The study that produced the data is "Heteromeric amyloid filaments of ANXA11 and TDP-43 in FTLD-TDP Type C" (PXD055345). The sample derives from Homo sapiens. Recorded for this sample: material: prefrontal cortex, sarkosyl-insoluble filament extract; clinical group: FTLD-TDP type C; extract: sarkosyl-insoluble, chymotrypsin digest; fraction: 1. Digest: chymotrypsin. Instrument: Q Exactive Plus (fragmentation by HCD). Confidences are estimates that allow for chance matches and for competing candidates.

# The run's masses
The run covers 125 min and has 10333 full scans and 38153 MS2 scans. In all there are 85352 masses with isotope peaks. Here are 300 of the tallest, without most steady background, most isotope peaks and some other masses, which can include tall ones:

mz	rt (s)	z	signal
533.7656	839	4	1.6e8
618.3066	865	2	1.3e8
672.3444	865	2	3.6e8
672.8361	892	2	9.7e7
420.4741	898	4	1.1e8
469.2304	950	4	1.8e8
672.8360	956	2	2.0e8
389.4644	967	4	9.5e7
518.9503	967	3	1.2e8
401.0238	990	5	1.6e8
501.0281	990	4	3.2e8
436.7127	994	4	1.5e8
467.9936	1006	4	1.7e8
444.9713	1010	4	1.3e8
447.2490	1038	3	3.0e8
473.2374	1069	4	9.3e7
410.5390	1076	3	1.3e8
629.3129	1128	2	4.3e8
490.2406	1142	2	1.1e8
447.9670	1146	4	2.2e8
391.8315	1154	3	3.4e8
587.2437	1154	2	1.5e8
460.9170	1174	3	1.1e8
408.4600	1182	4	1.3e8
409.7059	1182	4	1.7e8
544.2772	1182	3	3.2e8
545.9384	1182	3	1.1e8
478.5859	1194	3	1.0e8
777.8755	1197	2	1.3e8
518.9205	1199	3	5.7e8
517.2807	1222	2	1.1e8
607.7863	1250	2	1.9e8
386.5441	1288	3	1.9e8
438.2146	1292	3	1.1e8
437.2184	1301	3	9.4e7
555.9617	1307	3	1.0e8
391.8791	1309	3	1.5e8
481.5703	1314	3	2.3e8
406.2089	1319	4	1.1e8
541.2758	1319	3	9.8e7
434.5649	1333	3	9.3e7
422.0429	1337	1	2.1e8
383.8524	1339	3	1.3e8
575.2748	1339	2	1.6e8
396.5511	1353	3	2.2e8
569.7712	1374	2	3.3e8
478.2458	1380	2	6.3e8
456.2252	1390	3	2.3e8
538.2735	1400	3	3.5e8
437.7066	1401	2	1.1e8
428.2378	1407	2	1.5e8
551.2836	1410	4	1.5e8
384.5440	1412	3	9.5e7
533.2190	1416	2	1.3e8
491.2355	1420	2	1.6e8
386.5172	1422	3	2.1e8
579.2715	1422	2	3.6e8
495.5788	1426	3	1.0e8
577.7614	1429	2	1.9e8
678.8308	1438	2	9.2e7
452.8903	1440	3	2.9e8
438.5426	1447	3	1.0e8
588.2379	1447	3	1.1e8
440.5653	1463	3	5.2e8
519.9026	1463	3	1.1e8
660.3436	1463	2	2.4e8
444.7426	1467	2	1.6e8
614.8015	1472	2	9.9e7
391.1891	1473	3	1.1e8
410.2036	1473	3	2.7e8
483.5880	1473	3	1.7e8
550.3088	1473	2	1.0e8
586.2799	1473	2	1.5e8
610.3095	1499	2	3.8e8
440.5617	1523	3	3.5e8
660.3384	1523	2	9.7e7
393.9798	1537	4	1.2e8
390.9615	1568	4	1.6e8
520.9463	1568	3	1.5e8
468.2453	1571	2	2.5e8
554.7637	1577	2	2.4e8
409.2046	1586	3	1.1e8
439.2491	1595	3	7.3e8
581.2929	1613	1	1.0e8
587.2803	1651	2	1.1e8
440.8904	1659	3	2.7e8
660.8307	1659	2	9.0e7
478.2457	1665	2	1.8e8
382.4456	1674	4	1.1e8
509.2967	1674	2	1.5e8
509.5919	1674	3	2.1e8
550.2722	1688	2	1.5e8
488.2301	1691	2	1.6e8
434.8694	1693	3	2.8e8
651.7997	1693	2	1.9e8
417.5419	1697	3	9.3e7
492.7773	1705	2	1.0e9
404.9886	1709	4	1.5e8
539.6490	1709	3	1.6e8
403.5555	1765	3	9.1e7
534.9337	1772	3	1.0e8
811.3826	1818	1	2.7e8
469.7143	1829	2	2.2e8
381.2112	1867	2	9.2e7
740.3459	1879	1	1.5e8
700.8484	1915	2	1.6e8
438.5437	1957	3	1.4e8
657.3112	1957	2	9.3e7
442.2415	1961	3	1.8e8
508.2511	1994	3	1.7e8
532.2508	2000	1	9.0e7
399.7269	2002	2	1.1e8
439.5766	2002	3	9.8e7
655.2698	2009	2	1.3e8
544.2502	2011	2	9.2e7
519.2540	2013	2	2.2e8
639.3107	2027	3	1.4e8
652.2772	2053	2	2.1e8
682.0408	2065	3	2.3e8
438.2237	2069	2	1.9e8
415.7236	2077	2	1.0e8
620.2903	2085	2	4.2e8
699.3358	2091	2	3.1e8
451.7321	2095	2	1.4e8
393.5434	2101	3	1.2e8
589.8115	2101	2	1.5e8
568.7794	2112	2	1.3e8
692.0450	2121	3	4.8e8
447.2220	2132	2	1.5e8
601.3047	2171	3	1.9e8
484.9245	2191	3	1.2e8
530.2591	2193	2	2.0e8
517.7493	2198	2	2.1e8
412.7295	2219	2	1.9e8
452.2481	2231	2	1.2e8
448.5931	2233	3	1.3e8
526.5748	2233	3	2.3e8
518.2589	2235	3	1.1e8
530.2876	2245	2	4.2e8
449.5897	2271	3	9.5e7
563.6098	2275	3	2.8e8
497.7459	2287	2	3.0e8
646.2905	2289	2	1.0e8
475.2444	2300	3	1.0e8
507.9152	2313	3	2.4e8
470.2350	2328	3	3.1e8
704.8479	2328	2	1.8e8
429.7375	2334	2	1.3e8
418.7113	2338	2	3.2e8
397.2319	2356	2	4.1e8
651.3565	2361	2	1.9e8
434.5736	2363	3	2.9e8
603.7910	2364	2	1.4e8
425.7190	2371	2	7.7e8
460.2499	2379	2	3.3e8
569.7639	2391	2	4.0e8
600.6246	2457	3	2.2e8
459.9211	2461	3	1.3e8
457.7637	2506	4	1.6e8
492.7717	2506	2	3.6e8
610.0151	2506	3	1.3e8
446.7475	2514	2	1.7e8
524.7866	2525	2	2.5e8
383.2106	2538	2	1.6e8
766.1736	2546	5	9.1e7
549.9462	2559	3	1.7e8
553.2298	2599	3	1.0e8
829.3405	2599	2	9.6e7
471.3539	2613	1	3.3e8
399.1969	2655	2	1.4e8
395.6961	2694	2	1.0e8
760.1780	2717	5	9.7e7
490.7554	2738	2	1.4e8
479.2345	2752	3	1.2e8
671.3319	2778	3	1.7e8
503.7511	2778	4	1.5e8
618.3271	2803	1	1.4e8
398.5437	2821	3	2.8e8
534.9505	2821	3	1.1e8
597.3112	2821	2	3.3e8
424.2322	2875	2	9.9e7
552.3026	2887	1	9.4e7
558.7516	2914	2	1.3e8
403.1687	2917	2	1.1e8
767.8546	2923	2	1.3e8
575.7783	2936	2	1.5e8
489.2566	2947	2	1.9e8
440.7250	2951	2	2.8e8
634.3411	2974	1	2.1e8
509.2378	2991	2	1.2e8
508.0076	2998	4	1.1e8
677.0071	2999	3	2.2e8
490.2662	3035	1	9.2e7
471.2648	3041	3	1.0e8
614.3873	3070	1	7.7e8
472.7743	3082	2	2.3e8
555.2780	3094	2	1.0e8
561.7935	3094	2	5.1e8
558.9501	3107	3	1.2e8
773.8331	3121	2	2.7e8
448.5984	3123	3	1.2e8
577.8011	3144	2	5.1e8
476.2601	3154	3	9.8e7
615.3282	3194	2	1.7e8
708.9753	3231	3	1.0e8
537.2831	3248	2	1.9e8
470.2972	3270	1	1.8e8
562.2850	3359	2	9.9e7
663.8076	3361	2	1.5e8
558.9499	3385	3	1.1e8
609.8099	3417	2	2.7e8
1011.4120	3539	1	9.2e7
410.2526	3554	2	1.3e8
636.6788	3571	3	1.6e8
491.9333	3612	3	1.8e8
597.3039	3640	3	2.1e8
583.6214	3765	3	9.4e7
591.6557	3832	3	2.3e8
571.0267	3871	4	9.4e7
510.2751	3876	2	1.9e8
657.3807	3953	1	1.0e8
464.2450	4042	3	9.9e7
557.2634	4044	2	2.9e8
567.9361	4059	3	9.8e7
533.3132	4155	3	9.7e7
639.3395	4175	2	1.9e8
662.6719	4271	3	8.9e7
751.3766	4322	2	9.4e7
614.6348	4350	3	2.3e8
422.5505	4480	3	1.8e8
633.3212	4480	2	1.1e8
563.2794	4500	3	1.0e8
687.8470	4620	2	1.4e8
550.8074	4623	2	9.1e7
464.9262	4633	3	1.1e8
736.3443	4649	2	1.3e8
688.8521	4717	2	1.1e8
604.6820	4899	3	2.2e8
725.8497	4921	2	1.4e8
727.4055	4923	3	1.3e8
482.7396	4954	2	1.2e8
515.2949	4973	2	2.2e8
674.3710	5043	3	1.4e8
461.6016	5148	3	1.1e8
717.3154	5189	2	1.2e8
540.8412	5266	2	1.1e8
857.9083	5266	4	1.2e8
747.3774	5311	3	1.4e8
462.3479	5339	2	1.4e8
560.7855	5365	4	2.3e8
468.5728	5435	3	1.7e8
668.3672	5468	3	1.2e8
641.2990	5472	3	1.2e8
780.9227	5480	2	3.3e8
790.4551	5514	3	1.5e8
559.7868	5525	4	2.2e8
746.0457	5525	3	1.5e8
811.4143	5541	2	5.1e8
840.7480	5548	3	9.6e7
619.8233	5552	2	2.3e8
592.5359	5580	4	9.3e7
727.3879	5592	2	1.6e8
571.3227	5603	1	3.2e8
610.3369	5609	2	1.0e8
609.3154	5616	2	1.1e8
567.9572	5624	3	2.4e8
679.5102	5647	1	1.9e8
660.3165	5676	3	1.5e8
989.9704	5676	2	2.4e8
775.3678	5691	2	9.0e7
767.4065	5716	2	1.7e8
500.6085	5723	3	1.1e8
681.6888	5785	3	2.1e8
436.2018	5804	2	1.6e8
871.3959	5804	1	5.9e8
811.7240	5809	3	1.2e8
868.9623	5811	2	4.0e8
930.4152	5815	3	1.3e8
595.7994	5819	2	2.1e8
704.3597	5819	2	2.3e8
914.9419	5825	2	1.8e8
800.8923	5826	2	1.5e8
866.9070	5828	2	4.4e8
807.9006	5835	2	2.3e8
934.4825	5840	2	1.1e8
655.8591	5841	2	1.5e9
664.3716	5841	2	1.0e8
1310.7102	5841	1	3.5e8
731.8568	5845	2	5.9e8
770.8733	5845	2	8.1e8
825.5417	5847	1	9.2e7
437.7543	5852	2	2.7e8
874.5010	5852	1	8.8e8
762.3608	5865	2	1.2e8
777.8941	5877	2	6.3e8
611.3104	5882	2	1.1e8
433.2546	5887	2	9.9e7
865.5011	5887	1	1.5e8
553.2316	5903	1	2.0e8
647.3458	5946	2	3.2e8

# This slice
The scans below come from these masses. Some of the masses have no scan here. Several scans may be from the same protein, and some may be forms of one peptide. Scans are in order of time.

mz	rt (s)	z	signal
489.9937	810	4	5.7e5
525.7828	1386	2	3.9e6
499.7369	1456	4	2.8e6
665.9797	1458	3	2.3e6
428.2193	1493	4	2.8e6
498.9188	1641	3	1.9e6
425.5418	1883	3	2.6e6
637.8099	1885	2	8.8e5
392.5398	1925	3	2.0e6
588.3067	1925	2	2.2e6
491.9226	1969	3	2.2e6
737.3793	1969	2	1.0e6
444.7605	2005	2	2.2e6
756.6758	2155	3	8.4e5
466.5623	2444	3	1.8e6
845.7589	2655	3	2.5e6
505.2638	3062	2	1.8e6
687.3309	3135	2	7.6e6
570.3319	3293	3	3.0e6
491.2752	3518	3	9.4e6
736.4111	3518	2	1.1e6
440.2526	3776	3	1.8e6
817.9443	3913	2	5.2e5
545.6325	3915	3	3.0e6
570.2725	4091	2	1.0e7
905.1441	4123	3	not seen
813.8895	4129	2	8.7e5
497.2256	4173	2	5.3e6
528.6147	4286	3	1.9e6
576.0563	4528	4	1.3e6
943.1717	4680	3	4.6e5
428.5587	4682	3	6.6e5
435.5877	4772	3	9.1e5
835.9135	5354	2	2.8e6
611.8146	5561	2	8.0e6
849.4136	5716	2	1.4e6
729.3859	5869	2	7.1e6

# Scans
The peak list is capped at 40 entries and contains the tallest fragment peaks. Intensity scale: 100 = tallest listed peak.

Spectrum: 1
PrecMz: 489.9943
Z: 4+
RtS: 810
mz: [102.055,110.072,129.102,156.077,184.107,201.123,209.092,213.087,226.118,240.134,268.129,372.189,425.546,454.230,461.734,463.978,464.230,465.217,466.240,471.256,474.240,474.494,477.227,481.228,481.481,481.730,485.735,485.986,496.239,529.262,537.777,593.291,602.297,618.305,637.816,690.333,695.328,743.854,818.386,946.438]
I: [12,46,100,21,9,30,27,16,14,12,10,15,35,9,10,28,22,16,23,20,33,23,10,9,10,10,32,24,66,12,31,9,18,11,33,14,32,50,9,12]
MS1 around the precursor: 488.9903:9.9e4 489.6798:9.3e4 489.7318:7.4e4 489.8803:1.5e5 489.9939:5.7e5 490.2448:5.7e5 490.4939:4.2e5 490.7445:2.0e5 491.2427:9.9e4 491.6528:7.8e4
Explained peaks: 466.240 y3 +QRY, 690.333 y5 +SH, 818.386 y6 +Q, 537.777 y8^2 +KQ, 602.297 y9^2 +E, 637.816 y10^2 +A, 425.546 y10^3, 695.328 y11^2 +D, 743.854 y12^2 +P, 496.239 y12^3, 529.262 y13^3 +V, 372.189 b3 +NKE, 471.256 b4 +V, 465.217 y7-17^2, 593.291 y9-18^2, 226.118 b2-17, 454.230 b4-17, 485.735 p-17^4, 213.087 int(PD), 102.055 immonium E, 110.072 immonium H, 485.986 p-17^4 iso1
Call: NKEVPDAEKQQSHQRY (confident, 99%)

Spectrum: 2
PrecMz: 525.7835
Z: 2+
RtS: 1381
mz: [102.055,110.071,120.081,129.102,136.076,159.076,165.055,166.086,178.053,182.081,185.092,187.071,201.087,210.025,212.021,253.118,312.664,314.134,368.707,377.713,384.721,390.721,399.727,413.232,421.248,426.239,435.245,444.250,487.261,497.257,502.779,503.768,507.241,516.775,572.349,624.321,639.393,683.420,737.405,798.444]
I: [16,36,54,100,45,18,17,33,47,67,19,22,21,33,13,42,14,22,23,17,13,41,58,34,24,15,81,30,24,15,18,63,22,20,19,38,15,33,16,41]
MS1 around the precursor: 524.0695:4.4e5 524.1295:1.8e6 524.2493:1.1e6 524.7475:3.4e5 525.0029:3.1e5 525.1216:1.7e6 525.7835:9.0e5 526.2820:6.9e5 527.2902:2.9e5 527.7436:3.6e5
Explained peaks: 182.081 y1 +Y, 253.118 y2 +A, 683.420 b6, 798.444 b7 +D, 399.727 b7^2, 435.245 b8^2 +A, 390.721 b7-18^2, 426.239 b8-18^2, 516.775 p-18^2, 136.076 immonium Y
Call: TPRLSKDAY (probable, 90%)

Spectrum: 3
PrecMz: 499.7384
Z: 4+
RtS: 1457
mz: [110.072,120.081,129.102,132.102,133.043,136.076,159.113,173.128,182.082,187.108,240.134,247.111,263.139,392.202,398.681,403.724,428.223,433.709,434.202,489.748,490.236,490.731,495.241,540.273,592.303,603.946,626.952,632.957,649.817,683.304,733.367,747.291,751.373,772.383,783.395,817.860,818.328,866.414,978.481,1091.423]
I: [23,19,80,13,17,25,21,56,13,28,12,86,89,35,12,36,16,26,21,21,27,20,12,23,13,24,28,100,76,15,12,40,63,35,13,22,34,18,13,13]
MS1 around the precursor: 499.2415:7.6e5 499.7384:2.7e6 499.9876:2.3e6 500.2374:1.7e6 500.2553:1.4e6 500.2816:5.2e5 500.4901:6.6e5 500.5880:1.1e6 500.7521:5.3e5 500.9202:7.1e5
Explained peaks: 263.139 y2 +PF, 403.724 y7^2, 978.481 y9 +GD, 489.748 y9^2, 540.273 y10^2 +T, 603.946 y17^3, 632.957 y18^3 +S, 187.108 b2 +VS, 159.113 a2, 120.081 immonium F
Call: VSDREGSDATGDGTKEKPF (probable, 90%)

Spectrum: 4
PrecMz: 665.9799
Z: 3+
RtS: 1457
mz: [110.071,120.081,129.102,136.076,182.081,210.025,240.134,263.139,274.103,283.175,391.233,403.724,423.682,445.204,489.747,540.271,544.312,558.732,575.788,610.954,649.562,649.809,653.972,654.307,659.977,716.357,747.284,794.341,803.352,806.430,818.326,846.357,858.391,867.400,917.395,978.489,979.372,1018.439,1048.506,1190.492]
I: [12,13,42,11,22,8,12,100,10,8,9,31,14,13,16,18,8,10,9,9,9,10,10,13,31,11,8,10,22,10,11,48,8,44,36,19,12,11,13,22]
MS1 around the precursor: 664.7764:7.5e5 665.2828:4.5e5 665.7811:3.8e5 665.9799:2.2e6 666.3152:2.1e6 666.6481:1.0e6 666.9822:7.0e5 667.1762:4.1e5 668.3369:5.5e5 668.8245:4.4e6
The same neutral mass as scan 3, in a different charge state and at about the same time. The peaks in common include scan 3's y2, y7^2, y9, y9^2 and y10^2.
Explained peaks: 263.139 y2 +PF, 391.233 y3 +K, 403.724 y7^2, 978.489 y9 +GD, 489.747 y9^2, 540.271 y10^2 +T, 575.788 y11^2 +A, 846.357 b8, 423.682 b8^2, 917.395 b9 +A, 1018.439 b10 +T, 1190.492 b12 +GD, 803.352 b16^2, 867.400 b17^2 +K, 794.341 b16-18^2, 858.391 b17-18^2, 659.977 p-18^3, 274.103 int(EGS), 120.081 immonium F
Call: VSDREGSDATGDGTKEKPF (probable, 90%)

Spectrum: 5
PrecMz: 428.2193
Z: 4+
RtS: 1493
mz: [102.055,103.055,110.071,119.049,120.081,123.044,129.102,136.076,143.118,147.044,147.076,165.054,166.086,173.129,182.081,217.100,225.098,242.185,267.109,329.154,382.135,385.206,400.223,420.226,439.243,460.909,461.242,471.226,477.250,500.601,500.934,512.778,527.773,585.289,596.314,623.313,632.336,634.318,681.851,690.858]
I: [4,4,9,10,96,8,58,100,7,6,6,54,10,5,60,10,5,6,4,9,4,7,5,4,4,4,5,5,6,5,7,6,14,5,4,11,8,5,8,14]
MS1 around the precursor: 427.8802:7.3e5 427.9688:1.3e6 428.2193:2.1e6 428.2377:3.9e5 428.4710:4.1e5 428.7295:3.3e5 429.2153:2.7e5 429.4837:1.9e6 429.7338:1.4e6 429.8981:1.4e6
Explained peaks: 182.081 y1 +Y, 242.185 b2 +LK, 623.313 b5 +EHD, 690.858 b12^2, 460.909 b12^3, 681.851 b12-18^2, 267.109 int(EH), 382.135 int(EHD), 102.055 immonium E, 110.071 immonium H, 120.081 immonium F, 136.076 immonium Y, 461.242 b12^3 iso1
Call: LKEHDVKKEDGTFY picked at isotope +1 (probable, 90%)

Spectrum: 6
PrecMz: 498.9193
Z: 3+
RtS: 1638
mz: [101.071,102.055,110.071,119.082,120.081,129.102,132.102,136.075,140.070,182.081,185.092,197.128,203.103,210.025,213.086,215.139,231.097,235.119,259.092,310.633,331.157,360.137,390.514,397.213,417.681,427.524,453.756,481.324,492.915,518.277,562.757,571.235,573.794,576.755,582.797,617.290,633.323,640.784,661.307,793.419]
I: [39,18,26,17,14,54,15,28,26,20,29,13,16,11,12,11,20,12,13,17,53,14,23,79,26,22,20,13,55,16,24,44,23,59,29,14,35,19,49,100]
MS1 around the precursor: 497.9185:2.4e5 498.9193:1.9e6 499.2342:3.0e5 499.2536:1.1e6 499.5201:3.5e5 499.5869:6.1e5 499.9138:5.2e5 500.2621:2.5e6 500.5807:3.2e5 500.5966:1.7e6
Explained peaks: 182.081 y1 +Y, 793.419 y6, 397.213 y6^2, 453.756 y7^2 +I, 518.277 y8^2 +E, 582.797 y9^2 +E, 633.323 y10^2 +T, 331.157 b3 +QTT, 573.794 y9-18^2, 213.086 b2-17, 571.235 b5-18, 101.071 a1, 492.915 p-18^3, 185.092 int(TT-18), 203.103 int(TT), 231.097 int(TE), 259.092 int(EE), 360.137 int(TEE), 102.055 immonium E, 136.075 immonium Y
Call: QTTEEIPKRETY (confident, 99%)

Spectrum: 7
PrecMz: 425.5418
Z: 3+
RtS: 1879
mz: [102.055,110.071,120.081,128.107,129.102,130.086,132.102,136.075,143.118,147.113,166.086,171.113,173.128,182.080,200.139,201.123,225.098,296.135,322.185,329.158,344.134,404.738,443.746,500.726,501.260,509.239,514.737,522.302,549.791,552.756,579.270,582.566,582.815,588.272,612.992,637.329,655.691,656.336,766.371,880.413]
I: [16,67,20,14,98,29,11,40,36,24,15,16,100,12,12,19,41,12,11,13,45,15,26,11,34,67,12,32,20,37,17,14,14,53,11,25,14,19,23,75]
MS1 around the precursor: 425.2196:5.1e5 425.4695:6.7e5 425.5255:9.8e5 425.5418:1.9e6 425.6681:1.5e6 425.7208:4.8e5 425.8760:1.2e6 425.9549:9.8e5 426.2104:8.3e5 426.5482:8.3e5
Explained peaks: 166.086 y1 +F, 322.185 y2 +R, 522.302 y4 +TV, 637.329 y5 +D, 766.371 y6 +E, 880.413 y7 +N, 552.756 y9^2 +SH, 588.272 y10^2 +A, 171.113 b2 +VA, 500.726 y8-17^2, 579.270 y10-18^2, 143.118 a2, 173.128 int(TV-28), 201.123 int(TV), 225.098 int(SH), 296.135 int(ASH), 102.055 immonium E, 110.071 immonium H, 120.081 immonium F
Call: VASHNEDTVRF (confident, 99%)

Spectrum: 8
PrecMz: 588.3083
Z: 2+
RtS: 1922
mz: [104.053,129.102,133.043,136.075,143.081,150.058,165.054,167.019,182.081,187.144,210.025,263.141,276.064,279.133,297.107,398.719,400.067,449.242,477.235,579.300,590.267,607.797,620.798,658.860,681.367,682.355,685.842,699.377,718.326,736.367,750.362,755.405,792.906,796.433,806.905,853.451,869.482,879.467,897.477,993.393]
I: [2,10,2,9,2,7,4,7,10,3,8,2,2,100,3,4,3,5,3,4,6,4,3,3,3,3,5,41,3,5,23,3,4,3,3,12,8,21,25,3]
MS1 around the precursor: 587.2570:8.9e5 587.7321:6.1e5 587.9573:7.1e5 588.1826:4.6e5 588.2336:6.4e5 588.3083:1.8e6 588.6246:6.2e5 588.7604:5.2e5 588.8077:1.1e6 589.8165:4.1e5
Explained peaks: 182.081 y1 +Y, 279.133 y2 +P, 477.235 y4 +PT, 699.377 b6, 796.433 b7 +P, 398.719 b7^2, 897.477 b8 +T, 449.242 b8^2, 681.367 b6-18, 682.355 b6-17, 879.467 b8-18, 869.482 a8, 579.300 p-18^2, 136.075 immonium Y
Call: KREGIDPTPY (probable, 90%)

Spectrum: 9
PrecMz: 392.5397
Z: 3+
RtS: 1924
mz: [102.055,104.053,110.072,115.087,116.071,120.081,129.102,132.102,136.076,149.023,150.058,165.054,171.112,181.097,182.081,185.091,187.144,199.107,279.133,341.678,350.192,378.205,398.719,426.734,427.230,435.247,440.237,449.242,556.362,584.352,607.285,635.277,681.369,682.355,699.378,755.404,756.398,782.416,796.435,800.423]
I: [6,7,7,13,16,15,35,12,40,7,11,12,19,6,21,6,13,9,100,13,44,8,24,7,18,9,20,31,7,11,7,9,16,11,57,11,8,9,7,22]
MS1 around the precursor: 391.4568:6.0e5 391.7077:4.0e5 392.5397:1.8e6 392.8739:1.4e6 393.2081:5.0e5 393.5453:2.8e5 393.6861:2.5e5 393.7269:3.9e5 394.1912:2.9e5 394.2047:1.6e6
The same neutral mass as scan 8, at another charge and at about the same time. The peaks in common include that scan's b6, b7, b7^2, b8^2, y1 and y2.
Explained peaks: 182.081 y1 +Y, 279.133 y2 +P, 584.352 b5, 699.378 b6 +D, 350.192 b6^2, 796.435 b7 +P, 398.719 b7^2, 449.242 b8^2 +T, 681.369 b6-18, 682.355 b6-17, 341.678 b6-17^2, 440.237 b8-18^2, 171.112 int(GI), 181.097 int(PT-18), 199.107 int(PT), 102.055 immonium E, 136.076 immonium Y
Call: KREGIDPTPY (confident, 99%)

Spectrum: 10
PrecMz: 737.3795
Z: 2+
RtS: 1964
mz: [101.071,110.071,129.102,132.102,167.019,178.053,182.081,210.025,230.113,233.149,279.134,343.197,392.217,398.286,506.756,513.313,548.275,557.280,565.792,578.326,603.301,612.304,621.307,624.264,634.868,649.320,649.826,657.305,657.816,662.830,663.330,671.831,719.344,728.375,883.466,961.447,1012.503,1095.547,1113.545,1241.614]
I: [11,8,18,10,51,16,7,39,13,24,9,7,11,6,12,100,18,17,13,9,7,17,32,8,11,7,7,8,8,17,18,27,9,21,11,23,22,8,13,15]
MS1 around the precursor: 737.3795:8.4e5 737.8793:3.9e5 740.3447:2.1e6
Explained peaks: 132.102 y1 +L, 233.149 y2 +T, 961.447 y9, 398.286 b3 +RKL, 513.313 b4 +D, 883.466 b8, 1012.503 b9 +E, 506.756 b9^2, 1113.545 b10 +T, 557.280 b10^2, 1241.614 b11 +Q, 621.307 b11^2, 671.831 b12^2 +T, 343.197 y3-18, 1095.547 b10-18, 548.275 b10-18^2, 612.304 b11-18^2, 662.830 b12-18^2, 728.375 p-18^2, 230.113 int(TQ), 101.071 immonium Q, 663.330 b12-18^2 iso1
Call: RKLDPGSEETQTL (confident, 99%)

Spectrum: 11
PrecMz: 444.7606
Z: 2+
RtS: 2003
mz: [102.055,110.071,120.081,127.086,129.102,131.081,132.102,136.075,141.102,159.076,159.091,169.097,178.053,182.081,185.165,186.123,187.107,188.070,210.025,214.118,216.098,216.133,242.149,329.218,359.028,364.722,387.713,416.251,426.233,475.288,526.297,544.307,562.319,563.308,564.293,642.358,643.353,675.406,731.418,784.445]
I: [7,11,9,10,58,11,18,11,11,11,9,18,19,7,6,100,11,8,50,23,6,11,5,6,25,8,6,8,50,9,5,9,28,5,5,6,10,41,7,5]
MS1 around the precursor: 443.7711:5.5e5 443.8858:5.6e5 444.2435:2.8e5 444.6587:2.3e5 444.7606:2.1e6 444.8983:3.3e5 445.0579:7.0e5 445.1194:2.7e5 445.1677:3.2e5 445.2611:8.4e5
Explained peaks: 132.102 y1 +L, 475.288 y4 +KSQ, 562.319 y5 +S, 675.406 y6 +I, 214.118 b2 +NV, 242.149 y2-18, 544.307 y5-18, 186.123 a2, 329.218 int(ISK), 416.251 int(ISKS)
Call: NVISKSQL (probable, 95%)

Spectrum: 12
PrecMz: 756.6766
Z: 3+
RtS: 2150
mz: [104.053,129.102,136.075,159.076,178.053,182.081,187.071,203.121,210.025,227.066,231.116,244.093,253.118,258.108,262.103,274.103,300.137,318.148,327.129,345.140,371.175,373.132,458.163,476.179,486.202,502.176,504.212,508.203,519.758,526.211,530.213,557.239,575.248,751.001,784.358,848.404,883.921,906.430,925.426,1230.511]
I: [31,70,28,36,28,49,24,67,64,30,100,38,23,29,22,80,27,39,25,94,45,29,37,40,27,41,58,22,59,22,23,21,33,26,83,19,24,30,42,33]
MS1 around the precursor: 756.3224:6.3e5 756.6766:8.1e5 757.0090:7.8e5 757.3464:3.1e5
Explained peaks: 182.081 y1 +Y, 925.426 y8, 519.758 y9^2 +L, 784.358 y14^2, 848.404 y15^2 +K, 883.921 y16^2 +A, 373.132 b3 +(ac)-SDQ, 502.176 b4 +E, 1230.511 b11, 227.066 b2-18, 345.140 a3, 751.001 p-17^3, 136.075 immonium Y
Call: (ac)-SDQEAKPSTEDLGDKKEGEY (probable, 90%)

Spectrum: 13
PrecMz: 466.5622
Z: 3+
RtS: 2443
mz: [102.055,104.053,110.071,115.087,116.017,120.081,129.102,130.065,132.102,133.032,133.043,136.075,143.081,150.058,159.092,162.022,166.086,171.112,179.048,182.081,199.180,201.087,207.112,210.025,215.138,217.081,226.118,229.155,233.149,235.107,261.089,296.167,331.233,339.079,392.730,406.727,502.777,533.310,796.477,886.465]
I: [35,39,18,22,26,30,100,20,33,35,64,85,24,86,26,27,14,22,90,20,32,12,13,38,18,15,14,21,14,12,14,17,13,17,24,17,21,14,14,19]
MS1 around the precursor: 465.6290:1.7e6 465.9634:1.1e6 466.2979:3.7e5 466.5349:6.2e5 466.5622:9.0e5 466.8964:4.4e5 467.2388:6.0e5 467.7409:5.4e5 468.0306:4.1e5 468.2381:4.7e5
Explained peaks: 150.058 y1 +M, 261.089 y2-18, 171.112 a2, 102.055 immonium E, 104.053 immonium M, 136.075 immonium Y
Call: TPRLSKDAYSEM (possible, 60%); KKEQEDKMAQY (unlikely, 10%); something else (unlikely, 30%)
Another sequence also explains some of the peaks.

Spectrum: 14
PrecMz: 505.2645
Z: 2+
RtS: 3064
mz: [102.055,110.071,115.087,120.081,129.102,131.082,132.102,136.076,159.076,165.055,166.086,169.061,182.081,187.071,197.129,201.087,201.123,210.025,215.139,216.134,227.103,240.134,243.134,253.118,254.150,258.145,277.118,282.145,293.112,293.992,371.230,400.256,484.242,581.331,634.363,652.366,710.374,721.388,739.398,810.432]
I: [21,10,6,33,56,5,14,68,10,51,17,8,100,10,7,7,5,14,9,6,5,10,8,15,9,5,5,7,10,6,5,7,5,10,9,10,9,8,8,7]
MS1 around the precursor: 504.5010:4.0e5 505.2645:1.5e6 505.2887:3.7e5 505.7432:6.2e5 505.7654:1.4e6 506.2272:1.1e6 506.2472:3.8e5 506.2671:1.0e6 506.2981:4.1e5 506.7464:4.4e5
Explained peaks: 182.081 y1 +Y, 253.118 y2 +A, 581.331 y5 +KIS, 710.374 y6 +E, 187.071 b2 +EG, 169.061 b2-18, 282.145 b3-18, 652.366 b6-18, 739.398 b7-18, 810.432 b8-18, 102.055 a1, 159.076 a2, 201.123 int(IS), 215.139 int(LE-28), 240.134 int(EK-18), 243.134 int(LE), 258.145 int(EK), 371.230 int(LEK), 400.256 int(KISA), 136.076 immonium Y
Call: EGLEKISAY (confident, 99%)

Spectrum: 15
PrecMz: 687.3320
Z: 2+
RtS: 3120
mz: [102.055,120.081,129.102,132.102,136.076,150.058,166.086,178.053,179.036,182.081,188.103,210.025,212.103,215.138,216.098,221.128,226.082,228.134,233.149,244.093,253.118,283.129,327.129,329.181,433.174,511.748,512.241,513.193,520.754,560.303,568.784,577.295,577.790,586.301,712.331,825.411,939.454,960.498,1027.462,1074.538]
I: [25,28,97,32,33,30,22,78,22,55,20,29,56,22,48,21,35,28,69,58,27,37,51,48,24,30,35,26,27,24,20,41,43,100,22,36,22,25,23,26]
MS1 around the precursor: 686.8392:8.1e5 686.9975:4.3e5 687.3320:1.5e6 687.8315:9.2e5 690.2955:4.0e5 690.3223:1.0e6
Explained peaks: 132.102 y1 +L, 233.149 y2 +T, 960.498 y9, 1074.538 y10 +N, 586.301 y11^2 +P, 1027.462 b10, 215.138 y2-18, 329.181 y3-18, 577.295 y11-18^2, 577.790 y11-17^2, 327.129 int(DPN), 513.193 int(PNDAD)
Call: SDPNDADKAINTL (confident, 99%)

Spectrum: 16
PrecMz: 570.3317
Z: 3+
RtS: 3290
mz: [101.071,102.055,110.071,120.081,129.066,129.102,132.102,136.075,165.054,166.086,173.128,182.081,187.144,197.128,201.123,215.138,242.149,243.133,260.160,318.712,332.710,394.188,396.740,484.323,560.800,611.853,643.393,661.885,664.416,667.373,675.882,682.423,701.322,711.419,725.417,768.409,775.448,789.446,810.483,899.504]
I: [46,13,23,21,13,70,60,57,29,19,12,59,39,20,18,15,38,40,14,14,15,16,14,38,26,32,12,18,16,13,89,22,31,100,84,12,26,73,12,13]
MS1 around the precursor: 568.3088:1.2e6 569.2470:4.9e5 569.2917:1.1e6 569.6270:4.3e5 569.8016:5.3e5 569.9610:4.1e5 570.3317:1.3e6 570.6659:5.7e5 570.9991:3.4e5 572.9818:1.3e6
Explained peaks: 132.102 y1 +L, 260.160 y2 +Q, 643.393 y5 +RQV, 899.504 y7 +QQ, 484.323 b4, 682.423 b6 +PT, 810.483 b7 +Q, 611.853 b10^2 +QQR, 675.882 b11^2 +Q, 725.417 b12^2 +V, 789.446 b13^2 +Q, 242.149 y2-18, 243.133 y2-17, 664.416 b6-18, 332.710 b6-18^2, 396.740 b7-18^2, 667.373 b11-17^2, 187.144 int(IT-28), 197.128 int(IT-18), 215.138 int(IT), 101.071 immonium Q
Call: LRITPTQQQRQVQL (confident, 99%)

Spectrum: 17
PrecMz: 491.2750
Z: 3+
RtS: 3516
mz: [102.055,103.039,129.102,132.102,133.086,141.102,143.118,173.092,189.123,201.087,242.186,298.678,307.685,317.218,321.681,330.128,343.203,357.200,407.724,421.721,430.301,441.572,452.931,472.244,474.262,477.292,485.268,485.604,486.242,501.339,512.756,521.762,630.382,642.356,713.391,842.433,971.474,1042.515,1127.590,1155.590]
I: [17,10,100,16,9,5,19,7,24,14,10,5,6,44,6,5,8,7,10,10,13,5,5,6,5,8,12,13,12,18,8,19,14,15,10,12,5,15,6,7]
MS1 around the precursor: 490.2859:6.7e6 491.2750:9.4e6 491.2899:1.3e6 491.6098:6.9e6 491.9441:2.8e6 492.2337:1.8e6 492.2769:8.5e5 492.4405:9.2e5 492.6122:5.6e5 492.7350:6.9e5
Explained peaks: 132.102 y1 +L, 189.123 y2 +G, 317.218 y3 +K, 430.301 y4 +I, 501.339 y5 +A, 630.382 y6 +E, 452.931 y12^3, 642.356 b5, 321.681 b5^2, 713.391 b6 +A, 357.200 b6^2, 842.433 b7 +E, 421.721 b7^2, 971.474 b8 +E, 486.242 b8^2, 1042.515 b9 +A, 521.762 b9^2, 1155.590 b10 +I, 512.756 b9-18^2, 485.268 p-18^3, 485.604 p-17^3, 173.092 int(EA-28), 201.087 int(EA), 242.186 int(IK), 330.128 int(EAE), 102.055 immonium E
Call: DKRIEAEEAIKGL (confident, 99%)

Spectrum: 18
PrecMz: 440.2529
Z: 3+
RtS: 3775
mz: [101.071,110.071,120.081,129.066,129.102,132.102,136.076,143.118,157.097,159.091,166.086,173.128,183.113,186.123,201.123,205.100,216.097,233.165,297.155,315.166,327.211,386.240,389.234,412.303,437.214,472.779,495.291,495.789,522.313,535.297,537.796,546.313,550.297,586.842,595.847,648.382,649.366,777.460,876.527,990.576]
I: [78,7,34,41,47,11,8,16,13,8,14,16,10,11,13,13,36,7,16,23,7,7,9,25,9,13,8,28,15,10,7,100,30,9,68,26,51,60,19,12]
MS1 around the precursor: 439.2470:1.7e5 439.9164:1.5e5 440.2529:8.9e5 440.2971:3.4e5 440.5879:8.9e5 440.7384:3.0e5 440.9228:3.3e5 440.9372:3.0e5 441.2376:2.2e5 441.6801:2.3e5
Explained peaks: 166.086 y1 +F, 437.214 y3 +RD, 550.297 y4 +I, 649.366 y5 +V, 777.460 y6 +K, 389.234 y6^2, 876.527 y7 +V, 990.576 y8 +N, 495.789 y8^2, 546.313 y9^2 +T, 595.847 y10^2 +V, 129.066 b2 +GA, 537.796 y9-17^2, 586.842 y10-18^2, 101.071 a2, 173.128 int(VT-28), 183.113 int(VT-18), 201.123 int(VT), 216.097 int(TN), 297.155 int(VTN-18), 315.166 int(VTN), 120.081 immonium F
Call: GAVTNVKVIRDF (confident, 99%)

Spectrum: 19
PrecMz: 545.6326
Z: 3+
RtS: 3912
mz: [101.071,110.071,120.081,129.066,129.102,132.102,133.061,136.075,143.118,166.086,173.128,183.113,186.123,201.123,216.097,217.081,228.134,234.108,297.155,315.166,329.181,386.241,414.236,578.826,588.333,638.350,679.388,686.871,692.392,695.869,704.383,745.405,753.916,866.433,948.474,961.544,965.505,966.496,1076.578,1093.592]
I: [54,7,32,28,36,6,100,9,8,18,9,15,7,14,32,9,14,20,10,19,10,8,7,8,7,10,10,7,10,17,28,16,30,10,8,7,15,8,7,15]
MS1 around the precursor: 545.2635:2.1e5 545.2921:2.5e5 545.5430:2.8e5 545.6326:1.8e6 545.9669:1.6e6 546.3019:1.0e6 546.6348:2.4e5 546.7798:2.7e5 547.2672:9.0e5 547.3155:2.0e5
Relative to scan 18, this peptide measures about 316.14 Da heavier. Shared peaks include that scan's b2. Shifted by that mass, divided by the ion's charge: scan 18's y4 to 866.433 (y7 here), y5 to 965.505 (y8 here), y6 to 1093.592 (y9 here), y9^2 to 704.383 (y12^2 here), y10^2 to 753.916 (y13^2 here).
Explained peaks: 133.061 y1 +N, 234.108 y2 +T, 866.433 y7, 965.505 y8 +V, 1093.592 y9 +K, 704.383 y12^2 +TNV, 753.916 y13^2 +V, 129.066 b2 +GA, 228.134 b3 +V, 329.181 b4 +T, 216.097 y2-18, 217.081 y2-17, 948.474 y8-17, 1076.578 y9-17, 695.869 y12-17^2, 745.405 y13-17^2, 692.392 b13-18^2, 101.071 a2, 173.128 int(VT-28), 183.113 int(VT-18), 201.123 int(VT), 297.155 int(VTN-18), 315.166 int(VTN), 414.236 int(VTNV), 120.081 immonium F
Call: GAVTNVKVIRDFTTN (confident, 99%)

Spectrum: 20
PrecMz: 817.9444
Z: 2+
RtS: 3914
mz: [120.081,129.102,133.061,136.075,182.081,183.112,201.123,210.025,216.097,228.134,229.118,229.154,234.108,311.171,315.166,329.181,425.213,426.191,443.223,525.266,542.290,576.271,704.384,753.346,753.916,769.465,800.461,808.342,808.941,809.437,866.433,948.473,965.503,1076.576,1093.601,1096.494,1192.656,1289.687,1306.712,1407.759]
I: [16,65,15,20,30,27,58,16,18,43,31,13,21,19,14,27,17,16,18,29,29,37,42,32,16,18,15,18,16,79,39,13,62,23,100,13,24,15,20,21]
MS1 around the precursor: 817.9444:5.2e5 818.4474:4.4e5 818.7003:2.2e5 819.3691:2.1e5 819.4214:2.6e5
Same neutral mass as scan 19, at another charge and at about the same time. Recurring here: that scan's b4, y1, y2, y7, y8, y9, y12^2 and y13^2.
Explained peaks: 133.061 y1 +N, 234.108 y2 +T, 753.346 y6, 866.433 y7 +I, 965.503 y8 +V, 1093.601 y9 +K, 1192.656 y10 +V, 1306.712 y11 +N, 1407.759 y12 +T, 704.384 y12^2, 753.916 y13^2 +V, 228.134 b3 +GAV, 329.181 b4 +T, 443.223 b5 +N, 542.290 b6 +V, 769.465 b8 +KV, 216.097 y2-18, 948.473 y8-17, 1076.576 y9-17, 1289.687 y11-17, 311.171 b4-18, 425.213 b5-18, 426.191 b5-17, 525.266 b6-17, 808.941 p-18^2, 809.437 p-17^2, 183.112 int(VT-18), 201.123 int(VT), 315.166 int(VTN), 120.081 immonium F
Call: GAVTNVKVIRDFTTN (confident, 99%)

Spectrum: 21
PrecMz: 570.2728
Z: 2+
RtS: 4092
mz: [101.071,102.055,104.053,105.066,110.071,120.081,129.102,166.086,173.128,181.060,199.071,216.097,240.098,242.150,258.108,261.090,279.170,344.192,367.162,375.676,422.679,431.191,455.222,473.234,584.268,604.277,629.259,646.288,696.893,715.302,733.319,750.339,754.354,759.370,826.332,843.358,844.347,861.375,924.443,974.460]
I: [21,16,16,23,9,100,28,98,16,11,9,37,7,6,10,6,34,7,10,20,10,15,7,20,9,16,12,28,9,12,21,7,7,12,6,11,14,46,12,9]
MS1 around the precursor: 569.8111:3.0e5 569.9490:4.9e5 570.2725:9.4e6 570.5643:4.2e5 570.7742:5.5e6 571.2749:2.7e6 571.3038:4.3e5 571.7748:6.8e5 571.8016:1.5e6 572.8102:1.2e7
Explained peaks: 166.086 y1 +F, 279.170 y2 +L, 924.443 y7, 216.097 b2 +SQ, 344.192 b3 +K, 473.234 b4 +E, 604.277 b5 +M, 733.319 b6 +E, 367.162 b6^2, 861.375 b7 +Q, 431.191 b7^2, 974.460 b8 +L, 199.071 b2-17, 455.222 b4-18, 715.302 b6-18, 843.358 b7-18, 844.347 b7-17, 422.679 b7-17^2, 240.098 int(EQ-18), 242.150 int(QL), 258.108 int(EQ), 261.090 int(EM), 101.071 immonium Q, 102.055 immonium E, 104.053 immonium M, 120.081 immonium F
Call: SQKEMEQLF (confident, 99%)

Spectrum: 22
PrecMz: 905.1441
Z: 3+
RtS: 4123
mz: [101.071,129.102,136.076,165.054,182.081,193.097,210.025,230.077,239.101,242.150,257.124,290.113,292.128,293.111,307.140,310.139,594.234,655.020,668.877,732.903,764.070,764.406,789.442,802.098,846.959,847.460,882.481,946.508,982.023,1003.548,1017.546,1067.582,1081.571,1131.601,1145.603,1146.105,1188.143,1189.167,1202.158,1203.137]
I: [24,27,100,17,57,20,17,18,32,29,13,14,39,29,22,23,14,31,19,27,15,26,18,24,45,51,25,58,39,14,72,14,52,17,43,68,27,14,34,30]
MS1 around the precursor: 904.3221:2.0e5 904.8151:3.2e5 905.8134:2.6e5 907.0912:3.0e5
Explained peaks: 182.081 y1 +Y, 310.139 y2 +Q, 668.877 b11^2, 732.903 b12^2 +Q, 789.442 b13^2 +L, 846.959 b14^2 +D, 882.481 b15^2 +A, 946.508 b16^2 +Q, 982.023 b17^2 +A, 1017.546 b18^2 +A, 1081.571 b19^2 +Q, 1145.603 b20^2 +Q, 292.128 y2-18, 293.111 y2-17, 242.150 int(QL), 257.124 int(QQ), 101.071 immonium Q, 136.076 immonium Y, 847.460 b14^2 iso1, 1146.105 b20^2 iso1
Call: RITPTQQQRQVQLDAQAAQQLQY picked at isotope +1 (confident, 99%)

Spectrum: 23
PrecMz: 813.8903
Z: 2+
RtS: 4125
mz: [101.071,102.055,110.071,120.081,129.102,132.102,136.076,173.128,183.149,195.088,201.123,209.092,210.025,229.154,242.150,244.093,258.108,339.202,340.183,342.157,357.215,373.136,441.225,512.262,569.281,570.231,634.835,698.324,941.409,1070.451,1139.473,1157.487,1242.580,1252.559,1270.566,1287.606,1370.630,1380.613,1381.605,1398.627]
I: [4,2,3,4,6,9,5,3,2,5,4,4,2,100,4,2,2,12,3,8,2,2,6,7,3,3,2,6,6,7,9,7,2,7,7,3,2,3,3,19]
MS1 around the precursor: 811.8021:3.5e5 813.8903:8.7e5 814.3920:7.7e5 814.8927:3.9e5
Explained peaks: 132.102 y1 +L, 229.154 y2 +P, 357.215 y3 +Q, 195.088 b2 +GH, 342.157 b3 +F, 441.225 b4 +V, 512.262 b5 +A, 569.281 b6 +G, 698.324 b7 +E, 941.409 b9 +DQ, 1070.451 b10 +E, 1157.487 b11 +S, 1270.566 b12 +I, 1398.627 b13 +Q, 339.202 y3-18, 340.183 y3-17, 1139.473 b11-18, 1252.559 b12-18, 1380.613 b13-18, 1381.605 b13-17, 1242.580 a12, 1370.630 a13, 173.128 int(SI-28), 201.123 int(SI), 242.150 int(IQ), 244.093 int(DQ), 258.108 int(QE), 373.136 int(EDQ), 101.071 immonium Q, 102.055 immonium E, 110.071 immonium H, 120.081 immonium F
Call: GHFVAGEDQESIQPL (confident, 99%)

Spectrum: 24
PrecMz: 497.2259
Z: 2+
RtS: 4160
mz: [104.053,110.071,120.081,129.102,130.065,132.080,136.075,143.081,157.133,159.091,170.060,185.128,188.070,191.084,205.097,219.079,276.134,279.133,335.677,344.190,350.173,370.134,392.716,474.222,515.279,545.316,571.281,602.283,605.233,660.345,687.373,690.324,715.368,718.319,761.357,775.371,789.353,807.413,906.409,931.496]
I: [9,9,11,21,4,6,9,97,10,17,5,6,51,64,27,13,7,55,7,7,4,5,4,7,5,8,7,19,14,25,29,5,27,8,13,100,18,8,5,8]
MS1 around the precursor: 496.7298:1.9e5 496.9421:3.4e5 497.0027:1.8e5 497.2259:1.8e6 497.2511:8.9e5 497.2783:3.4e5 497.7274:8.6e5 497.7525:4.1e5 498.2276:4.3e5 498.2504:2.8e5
Explained peaks: 205.097 y1 +W, 276.134 y2 +A, 545.316 y4 +RI, 660.345 y5 +D, 775.371 y6 +D, 906.409 y7 +M, 219.079 b2 +SM, 605.233 b5 +DDR, 718.319 b6 +I, 789.353 b7 +A, 191.084 a2, 690.324 a6, 761.357 a7, 157.133 int(IA-28), 185.128 int(IA), 104.053 immonium M, 159.091 immonium W
Call: SMDDRIAW (confident, 99%)

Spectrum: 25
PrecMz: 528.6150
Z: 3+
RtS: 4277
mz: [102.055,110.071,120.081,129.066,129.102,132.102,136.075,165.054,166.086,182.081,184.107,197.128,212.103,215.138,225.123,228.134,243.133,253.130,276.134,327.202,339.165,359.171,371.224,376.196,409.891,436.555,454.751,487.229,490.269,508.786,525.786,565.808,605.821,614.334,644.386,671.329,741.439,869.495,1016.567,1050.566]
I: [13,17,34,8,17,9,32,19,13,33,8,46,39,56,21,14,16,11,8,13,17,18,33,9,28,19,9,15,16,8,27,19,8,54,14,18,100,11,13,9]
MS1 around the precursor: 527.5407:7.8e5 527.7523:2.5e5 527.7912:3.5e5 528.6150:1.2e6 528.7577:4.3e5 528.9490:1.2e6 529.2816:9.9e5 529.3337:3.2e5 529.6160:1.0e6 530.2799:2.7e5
Explained peaks: 166.086 y1 +F, 644.386 y5, 741.439 y6 +P, 371.224 y6^2, 869.495 y7 +Q, 1016.567 y8 +F, 508.786 y8^2, 565.808 y9^2 +N, 614.334 y10^2 +P, 409.891 y10^3, 243.133 b2 +EL, 605.821 y10-17^2, 225.123 b2-18, 339.165 b3-18, 102.055 a1, 215.138 a2, 184.107 int(NP-28), 212.103 int(NP), 228.134 int(LN), 276.134 int(FQ), 359.171 int(PNF), 487.229 int(PNFQ), 120.081 immonium F
Call: ELNPNFQPPKRPF (confident, 99%)

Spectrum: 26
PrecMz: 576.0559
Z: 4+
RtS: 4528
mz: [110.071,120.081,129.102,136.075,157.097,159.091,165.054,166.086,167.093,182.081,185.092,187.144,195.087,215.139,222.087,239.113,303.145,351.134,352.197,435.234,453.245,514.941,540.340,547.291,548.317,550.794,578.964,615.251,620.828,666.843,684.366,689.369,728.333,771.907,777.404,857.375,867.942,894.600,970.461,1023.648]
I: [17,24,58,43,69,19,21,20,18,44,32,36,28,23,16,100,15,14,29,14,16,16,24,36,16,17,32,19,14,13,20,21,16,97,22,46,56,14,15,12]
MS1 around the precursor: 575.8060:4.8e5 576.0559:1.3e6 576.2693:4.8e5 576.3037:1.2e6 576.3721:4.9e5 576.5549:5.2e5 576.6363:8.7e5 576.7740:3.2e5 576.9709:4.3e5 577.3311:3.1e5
Explained peaks: 182.081 y1 +Y, 867.942 y14^2, 578.964 y14^3, 239.113 b2 +TH, 352.197 b3 +I, 453.245 b4 +T, 435.234 b4-18, 548.317 b5-18, 110.071 immonium H, 136.075 immonium Y, 159.091 immonium W
Call: THITIPESLRQGKVEDKWY picked at isotope +1 (probable, 90%)

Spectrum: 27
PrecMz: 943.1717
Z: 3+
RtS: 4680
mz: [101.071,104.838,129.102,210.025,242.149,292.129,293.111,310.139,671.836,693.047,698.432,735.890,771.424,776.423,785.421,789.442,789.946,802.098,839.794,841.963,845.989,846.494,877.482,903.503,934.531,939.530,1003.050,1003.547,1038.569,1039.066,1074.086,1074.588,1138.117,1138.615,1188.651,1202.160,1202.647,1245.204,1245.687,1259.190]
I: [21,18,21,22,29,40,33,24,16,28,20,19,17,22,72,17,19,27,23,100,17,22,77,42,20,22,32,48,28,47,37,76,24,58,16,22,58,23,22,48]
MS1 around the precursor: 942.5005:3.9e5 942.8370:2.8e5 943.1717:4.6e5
Explained peaks: 310.139 y2 +QY, 789.442 b13^2, 845.989 b14^2 +L, 903.503 b15^2 +D, 1003.050 b17^2 +AQ, 1038.569 b18^2 +A, 1074.086 b19^2 +A, 1138.117 b20^2 +Q, 292.129 y2-18, 293.111 y2-17, 101.071 immonium Q, 789.946 b13^2 iso1, 846.494 b14^2 iso1, 1003.547 b17^2 iso1, 1039.066 b18^2 iso1, 1074.588 b19^2 iso1, 1138.615 b20^2 iso1
Call: LRITPTQQQRQVQLDAQAAQQLQY picked at isotope +2 (possible, 50%); LRITPTQQQRQVQLDAQAAQ(deam)QLQY picked at isotope +1 (unlikely, 15%); LRITPTQQQRQVQLDAQAAQQ(deam)LQY picked at isotope +1 (unlikely, 15%); LRITPTQQQRQVQLDAQ(deam)AAQQLQY picked at isotope +1 (unlikely, 10%)
Deamidation and a 13C precursor both add about 1 Da.

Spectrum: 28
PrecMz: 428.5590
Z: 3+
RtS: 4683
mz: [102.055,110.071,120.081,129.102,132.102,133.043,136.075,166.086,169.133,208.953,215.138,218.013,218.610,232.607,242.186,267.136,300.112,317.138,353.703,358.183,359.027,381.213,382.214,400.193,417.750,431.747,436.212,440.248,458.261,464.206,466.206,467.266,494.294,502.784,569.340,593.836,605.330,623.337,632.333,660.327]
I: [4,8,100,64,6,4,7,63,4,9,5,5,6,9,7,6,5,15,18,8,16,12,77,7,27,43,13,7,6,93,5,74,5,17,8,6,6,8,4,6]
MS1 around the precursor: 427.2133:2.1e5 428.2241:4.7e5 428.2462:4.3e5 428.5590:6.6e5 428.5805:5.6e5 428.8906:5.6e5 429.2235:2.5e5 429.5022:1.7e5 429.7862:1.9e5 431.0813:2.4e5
Explained peaks: 166.086 y1 +F, 381.213 y3 +KS, 494.294 y4 +I, 623.337 y5 +E, 317.138 b2 +C(cam)R, 464.206 b3 +F, 232.607 b3^2, 660.327 b5 +PV, 605.330 y5-18, 300.112 b2-17, 133.043 a1, 436.212 a3, 632.333 a5, 242.186 int(IK), 458.261 int(EIKS), 102.055 immonium E, 120.081 immonium F
Call: C(cam)RFPVEIKSF picked at isotope +1 (confident, 99%)

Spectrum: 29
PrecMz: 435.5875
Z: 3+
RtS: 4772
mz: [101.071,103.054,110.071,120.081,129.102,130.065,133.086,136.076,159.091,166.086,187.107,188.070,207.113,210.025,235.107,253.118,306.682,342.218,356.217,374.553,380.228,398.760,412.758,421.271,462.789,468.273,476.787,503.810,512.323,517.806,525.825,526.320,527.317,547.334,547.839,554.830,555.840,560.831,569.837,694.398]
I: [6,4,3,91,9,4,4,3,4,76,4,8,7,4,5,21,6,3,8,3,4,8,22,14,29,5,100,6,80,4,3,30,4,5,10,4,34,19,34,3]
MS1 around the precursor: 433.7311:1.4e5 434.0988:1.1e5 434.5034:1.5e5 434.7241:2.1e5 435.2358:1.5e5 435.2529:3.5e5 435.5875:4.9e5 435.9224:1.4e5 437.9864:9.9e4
Explained peaks: 166.086 y1 +F, 253.118 y2 +S, 306.682 b5^2, 356.217 b6^2 +V, 412.758 b7^2 +L, 476.787 b8^2 +Q, 526.320 b9^2 +V, 569.837 b10^2 +S, 235.107 y2-18, 694.398 b6-17, 468.273 b8-17^2, 517.806 b9-17^2, 560.831 b10-18^2, 187.107 int(VS), 101.071 immonium Q, 120.081 immonium F
Call: RLGERVLQVSF picked at isotope +1 (confident, 99%)

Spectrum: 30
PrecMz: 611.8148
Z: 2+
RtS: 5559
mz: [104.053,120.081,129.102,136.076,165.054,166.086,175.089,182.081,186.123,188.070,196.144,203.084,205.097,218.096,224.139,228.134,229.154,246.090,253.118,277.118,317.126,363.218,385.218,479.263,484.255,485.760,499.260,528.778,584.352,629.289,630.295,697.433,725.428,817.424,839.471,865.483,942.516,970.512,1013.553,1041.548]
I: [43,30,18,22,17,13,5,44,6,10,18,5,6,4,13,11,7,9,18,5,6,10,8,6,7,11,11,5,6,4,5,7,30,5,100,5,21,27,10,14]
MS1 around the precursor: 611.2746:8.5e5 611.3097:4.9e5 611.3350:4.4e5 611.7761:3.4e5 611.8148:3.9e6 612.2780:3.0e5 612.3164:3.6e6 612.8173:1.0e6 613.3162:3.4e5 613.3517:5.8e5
Explained peaks: 182.081 y1 +Y, 253.118 y2 +A, 385.218 b3 +RLD, 499.260 b4 +N, 725.428 b6 +LL, 363.218 b6^2, 839.471 b7 +N, 970.512 b8 +M, 485.760 b8^2, 1041.548 b9 +A, 697.433 a6, 942.516 a8, 1013.553 a9, 175.089 int(MA-28), 203.084 int(MA), 218.096 int(NM-28), 228.134 int(NL), 246.090 int(NM), 317.126 int(NMA), 104.053 immonium M, 136.076 immonium Y
Call: RLDNLLNMAY (confident, 99%)

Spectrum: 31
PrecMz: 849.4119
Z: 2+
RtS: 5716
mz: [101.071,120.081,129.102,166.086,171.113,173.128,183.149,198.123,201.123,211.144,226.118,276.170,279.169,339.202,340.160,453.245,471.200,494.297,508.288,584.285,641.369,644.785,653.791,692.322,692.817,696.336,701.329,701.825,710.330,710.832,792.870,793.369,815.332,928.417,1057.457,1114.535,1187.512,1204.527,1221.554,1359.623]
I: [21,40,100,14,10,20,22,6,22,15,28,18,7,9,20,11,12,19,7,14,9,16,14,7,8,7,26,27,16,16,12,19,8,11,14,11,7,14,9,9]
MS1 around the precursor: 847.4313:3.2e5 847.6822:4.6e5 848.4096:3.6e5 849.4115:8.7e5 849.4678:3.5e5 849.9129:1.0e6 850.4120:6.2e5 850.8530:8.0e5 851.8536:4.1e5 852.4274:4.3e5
Explained peaks: 166.086 y1 +F, 279.169 y2 +L, 494.297 y4 +KS, 641.369 y5 +F, 1114.535 y9, 1359.623 y11 +NM, 792.870 y13^2 +PQ, 211.144 b2 +LP, 339.202 b3 +Q, 453.245 b4 +N, 584.285 b5 +M, 928.417 b8 +TQD, 1057.457 b9 +E, 1204.527 b10 +F, 710.330 b12^2 +KS, 1187.512 b10-17, 701.329 b12-18^2, 183.149 a2, 173.128 int(SL-28), 198.123 int(PQ-28), 201.123 int(SL), 226.118 int(PQ), 276.170 int(FK), 340.160 int(PQN), 471.200 int(PQNM), 101.071 immonium Q, 120.081 immonium F, 701.825 b12-18^2 iso1, 710.832 b12^2 iso1, 793.369 y13^2 iso1
Call: LPQNMTQDEFKSLF (confident, 99%)

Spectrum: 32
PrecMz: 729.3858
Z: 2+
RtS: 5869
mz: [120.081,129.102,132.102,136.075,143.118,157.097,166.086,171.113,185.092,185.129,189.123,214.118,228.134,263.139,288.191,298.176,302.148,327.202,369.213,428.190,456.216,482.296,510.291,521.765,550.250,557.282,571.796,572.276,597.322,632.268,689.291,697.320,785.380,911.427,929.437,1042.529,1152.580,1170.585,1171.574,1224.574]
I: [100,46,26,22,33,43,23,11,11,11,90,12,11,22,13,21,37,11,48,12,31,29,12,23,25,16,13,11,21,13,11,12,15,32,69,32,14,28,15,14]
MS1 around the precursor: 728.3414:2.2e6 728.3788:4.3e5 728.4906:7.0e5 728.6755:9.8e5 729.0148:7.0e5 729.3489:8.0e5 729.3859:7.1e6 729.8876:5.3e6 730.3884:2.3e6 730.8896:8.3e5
Explained peaks: 132.102 y1 +L, 189.123 y2 +G, 288.191 y3 +V, 185.092 b2 +SP, 298.176 b3 +I, 369.213 b4 +A, 482.296 b5 +I, 597.322 b6 +D, 785.380 b8 +GM, 929.437 b10 +SG, 1042.529 b11 +L, 1170.585 b13 +AG, 171.113 y2-18, 327.202 y4-18, 911.427 b10-18, 1152.580 b13-18, 157.097 a2, 185.129 int(IA), 214.118 int(GVG), 228.134 int(AGV), 510.291 int(PIAID)
Call: SPIAIDGMSGLAGVGL (confident, 99%)

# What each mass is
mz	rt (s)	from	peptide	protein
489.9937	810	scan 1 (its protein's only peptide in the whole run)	NKEVPDAEKQQSHQRY	IFIT3 (rests on one peptide)
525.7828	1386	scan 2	TPRLSKDAY	TMEM35A
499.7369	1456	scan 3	VSDREGSDATGDGTKEKPF	NARS1
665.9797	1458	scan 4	VSDREGSDATGDGTKEKPF	NARS1
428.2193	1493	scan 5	LKEHDVKKEDGTFY picked at isotope +1	NARS1
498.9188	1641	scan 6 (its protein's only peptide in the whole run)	QTTEEIPKRETY	MRPL37 (rests on one peptide)
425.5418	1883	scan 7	VASHNEDTVRF	PRODH
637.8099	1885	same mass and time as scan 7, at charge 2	VASHNEDTVRF	PRODH
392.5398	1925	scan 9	KREGIDPTPY	NARS1
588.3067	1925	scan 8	KREGIDPTPY	NARS1
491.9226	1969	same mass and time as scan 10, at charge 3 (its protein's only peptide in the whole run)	RKLDPGSEETQTL	EEF1G (rests on one peptide)
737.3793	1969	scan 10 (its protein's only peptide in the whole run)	RKLDPGSEETQTL	EEF1G (rests on one peptide)
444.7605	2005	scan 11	NVISKSQL	NARS1
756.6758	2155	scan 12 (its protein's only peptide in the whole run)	(ac)-SDQEAKPSTEDLGDKKEGEY	SUMO1 (rests on one peptide)
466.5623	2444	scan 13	TPRLSKDAYSEM (uncertain)	TMEM35A, if the peptide is right
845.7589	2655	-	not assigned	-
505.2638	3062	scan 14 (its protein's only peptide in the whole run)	EGLEKISAY	GSTM4 (or a close relative) (rests on one peptide)
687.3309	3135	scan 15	SDPNDADKAINTL	ELAVL3
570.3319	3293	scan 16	LRITPTQQQRQVQL	TOLLIP
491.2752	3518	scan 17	DKRIEAEEAIKGL	ELAVL3 (or a close relative)
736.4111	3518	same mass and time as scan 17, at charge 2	DKRIEAEEAIKGL	ELAVL3 (or a close relative)
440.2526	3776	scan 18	GAVTNVKVIRDF	ELAVL3 (or a close relative)
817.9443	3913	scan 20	GAVTNVKVIRDFTTN	ELAVL3
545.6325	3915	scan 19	GAVTNVKVIRDFTTN	ELAVL3
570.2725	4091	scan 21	SQKEMEQLF	ELAVL3
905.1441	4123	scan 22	RITPTQQQRQVQLDAQAAQQLQY picked at isotope +1	TOLLIP
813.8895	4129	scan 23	GHFVAGEDQESIQPL	PRODH
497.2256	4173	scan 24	SMDDRIAW	TOLLIP
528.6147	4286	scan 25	ELNPNFQPPKRPF	NARS1
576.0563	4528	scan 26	THITIPESLRQGKVEDKWY picked at isotope +1	TOLLIP
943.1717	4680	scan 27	LRITPTQQQRQVQLDAQAAQQLQY picked at isotope +2 (uncertain)	TOLLIP
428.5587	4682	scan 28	C(cam)RFPVEIKSF picked at isotope +1	NARS1
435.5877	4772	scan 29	RLGERVLQVSF picked at isotope +1	ELAVL3
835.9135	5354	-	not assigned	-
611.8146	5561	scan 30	RLDNLLNMAY	ELAVL3 (or a close relative)
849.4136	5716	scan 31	LPQNMTQDEFKSLF	ELAVL3
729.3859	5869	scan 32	SPIAIDGMSGLAGVGL	ELAVL3

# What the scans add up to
- Scans 3, 4, 5, 8, 9, 11, 25 and 28: 6 peptides of Asparagine--tRNA ligase, cytoplasmic (NARS1, O43776). These scans cover residues 8-26, 56-63, 376-388, 400-413, 438-447 and 490-499 of its 548 residues.
- Scans 7 and 23: 2 peptides of Proline dehydrogenase 1, mitochondrial (PRODH, O43272). These scans cover residues 115-129 and 495-505 of its 600 residues.
- Scans 15, 17, 18, 19, 20, 21, 29, 30, 31 and 32: 9 peptides of ELAV-like protein 3 (ELAVL3, Q14576). These scans cover residues 46-59, 88-100, 137-145, 174-186, 238-247, 260-275, 308-322 and 349-359 of its 367 residues. 3 of the peptides could also come from a close relative.
- Scans 16, 22, 24, 26 and 27: 5 peptides of Toll-interacting protein (TOLLIP, Q9H0E2). These scans cover residues 22-45 and 126-152 of its 274 residues.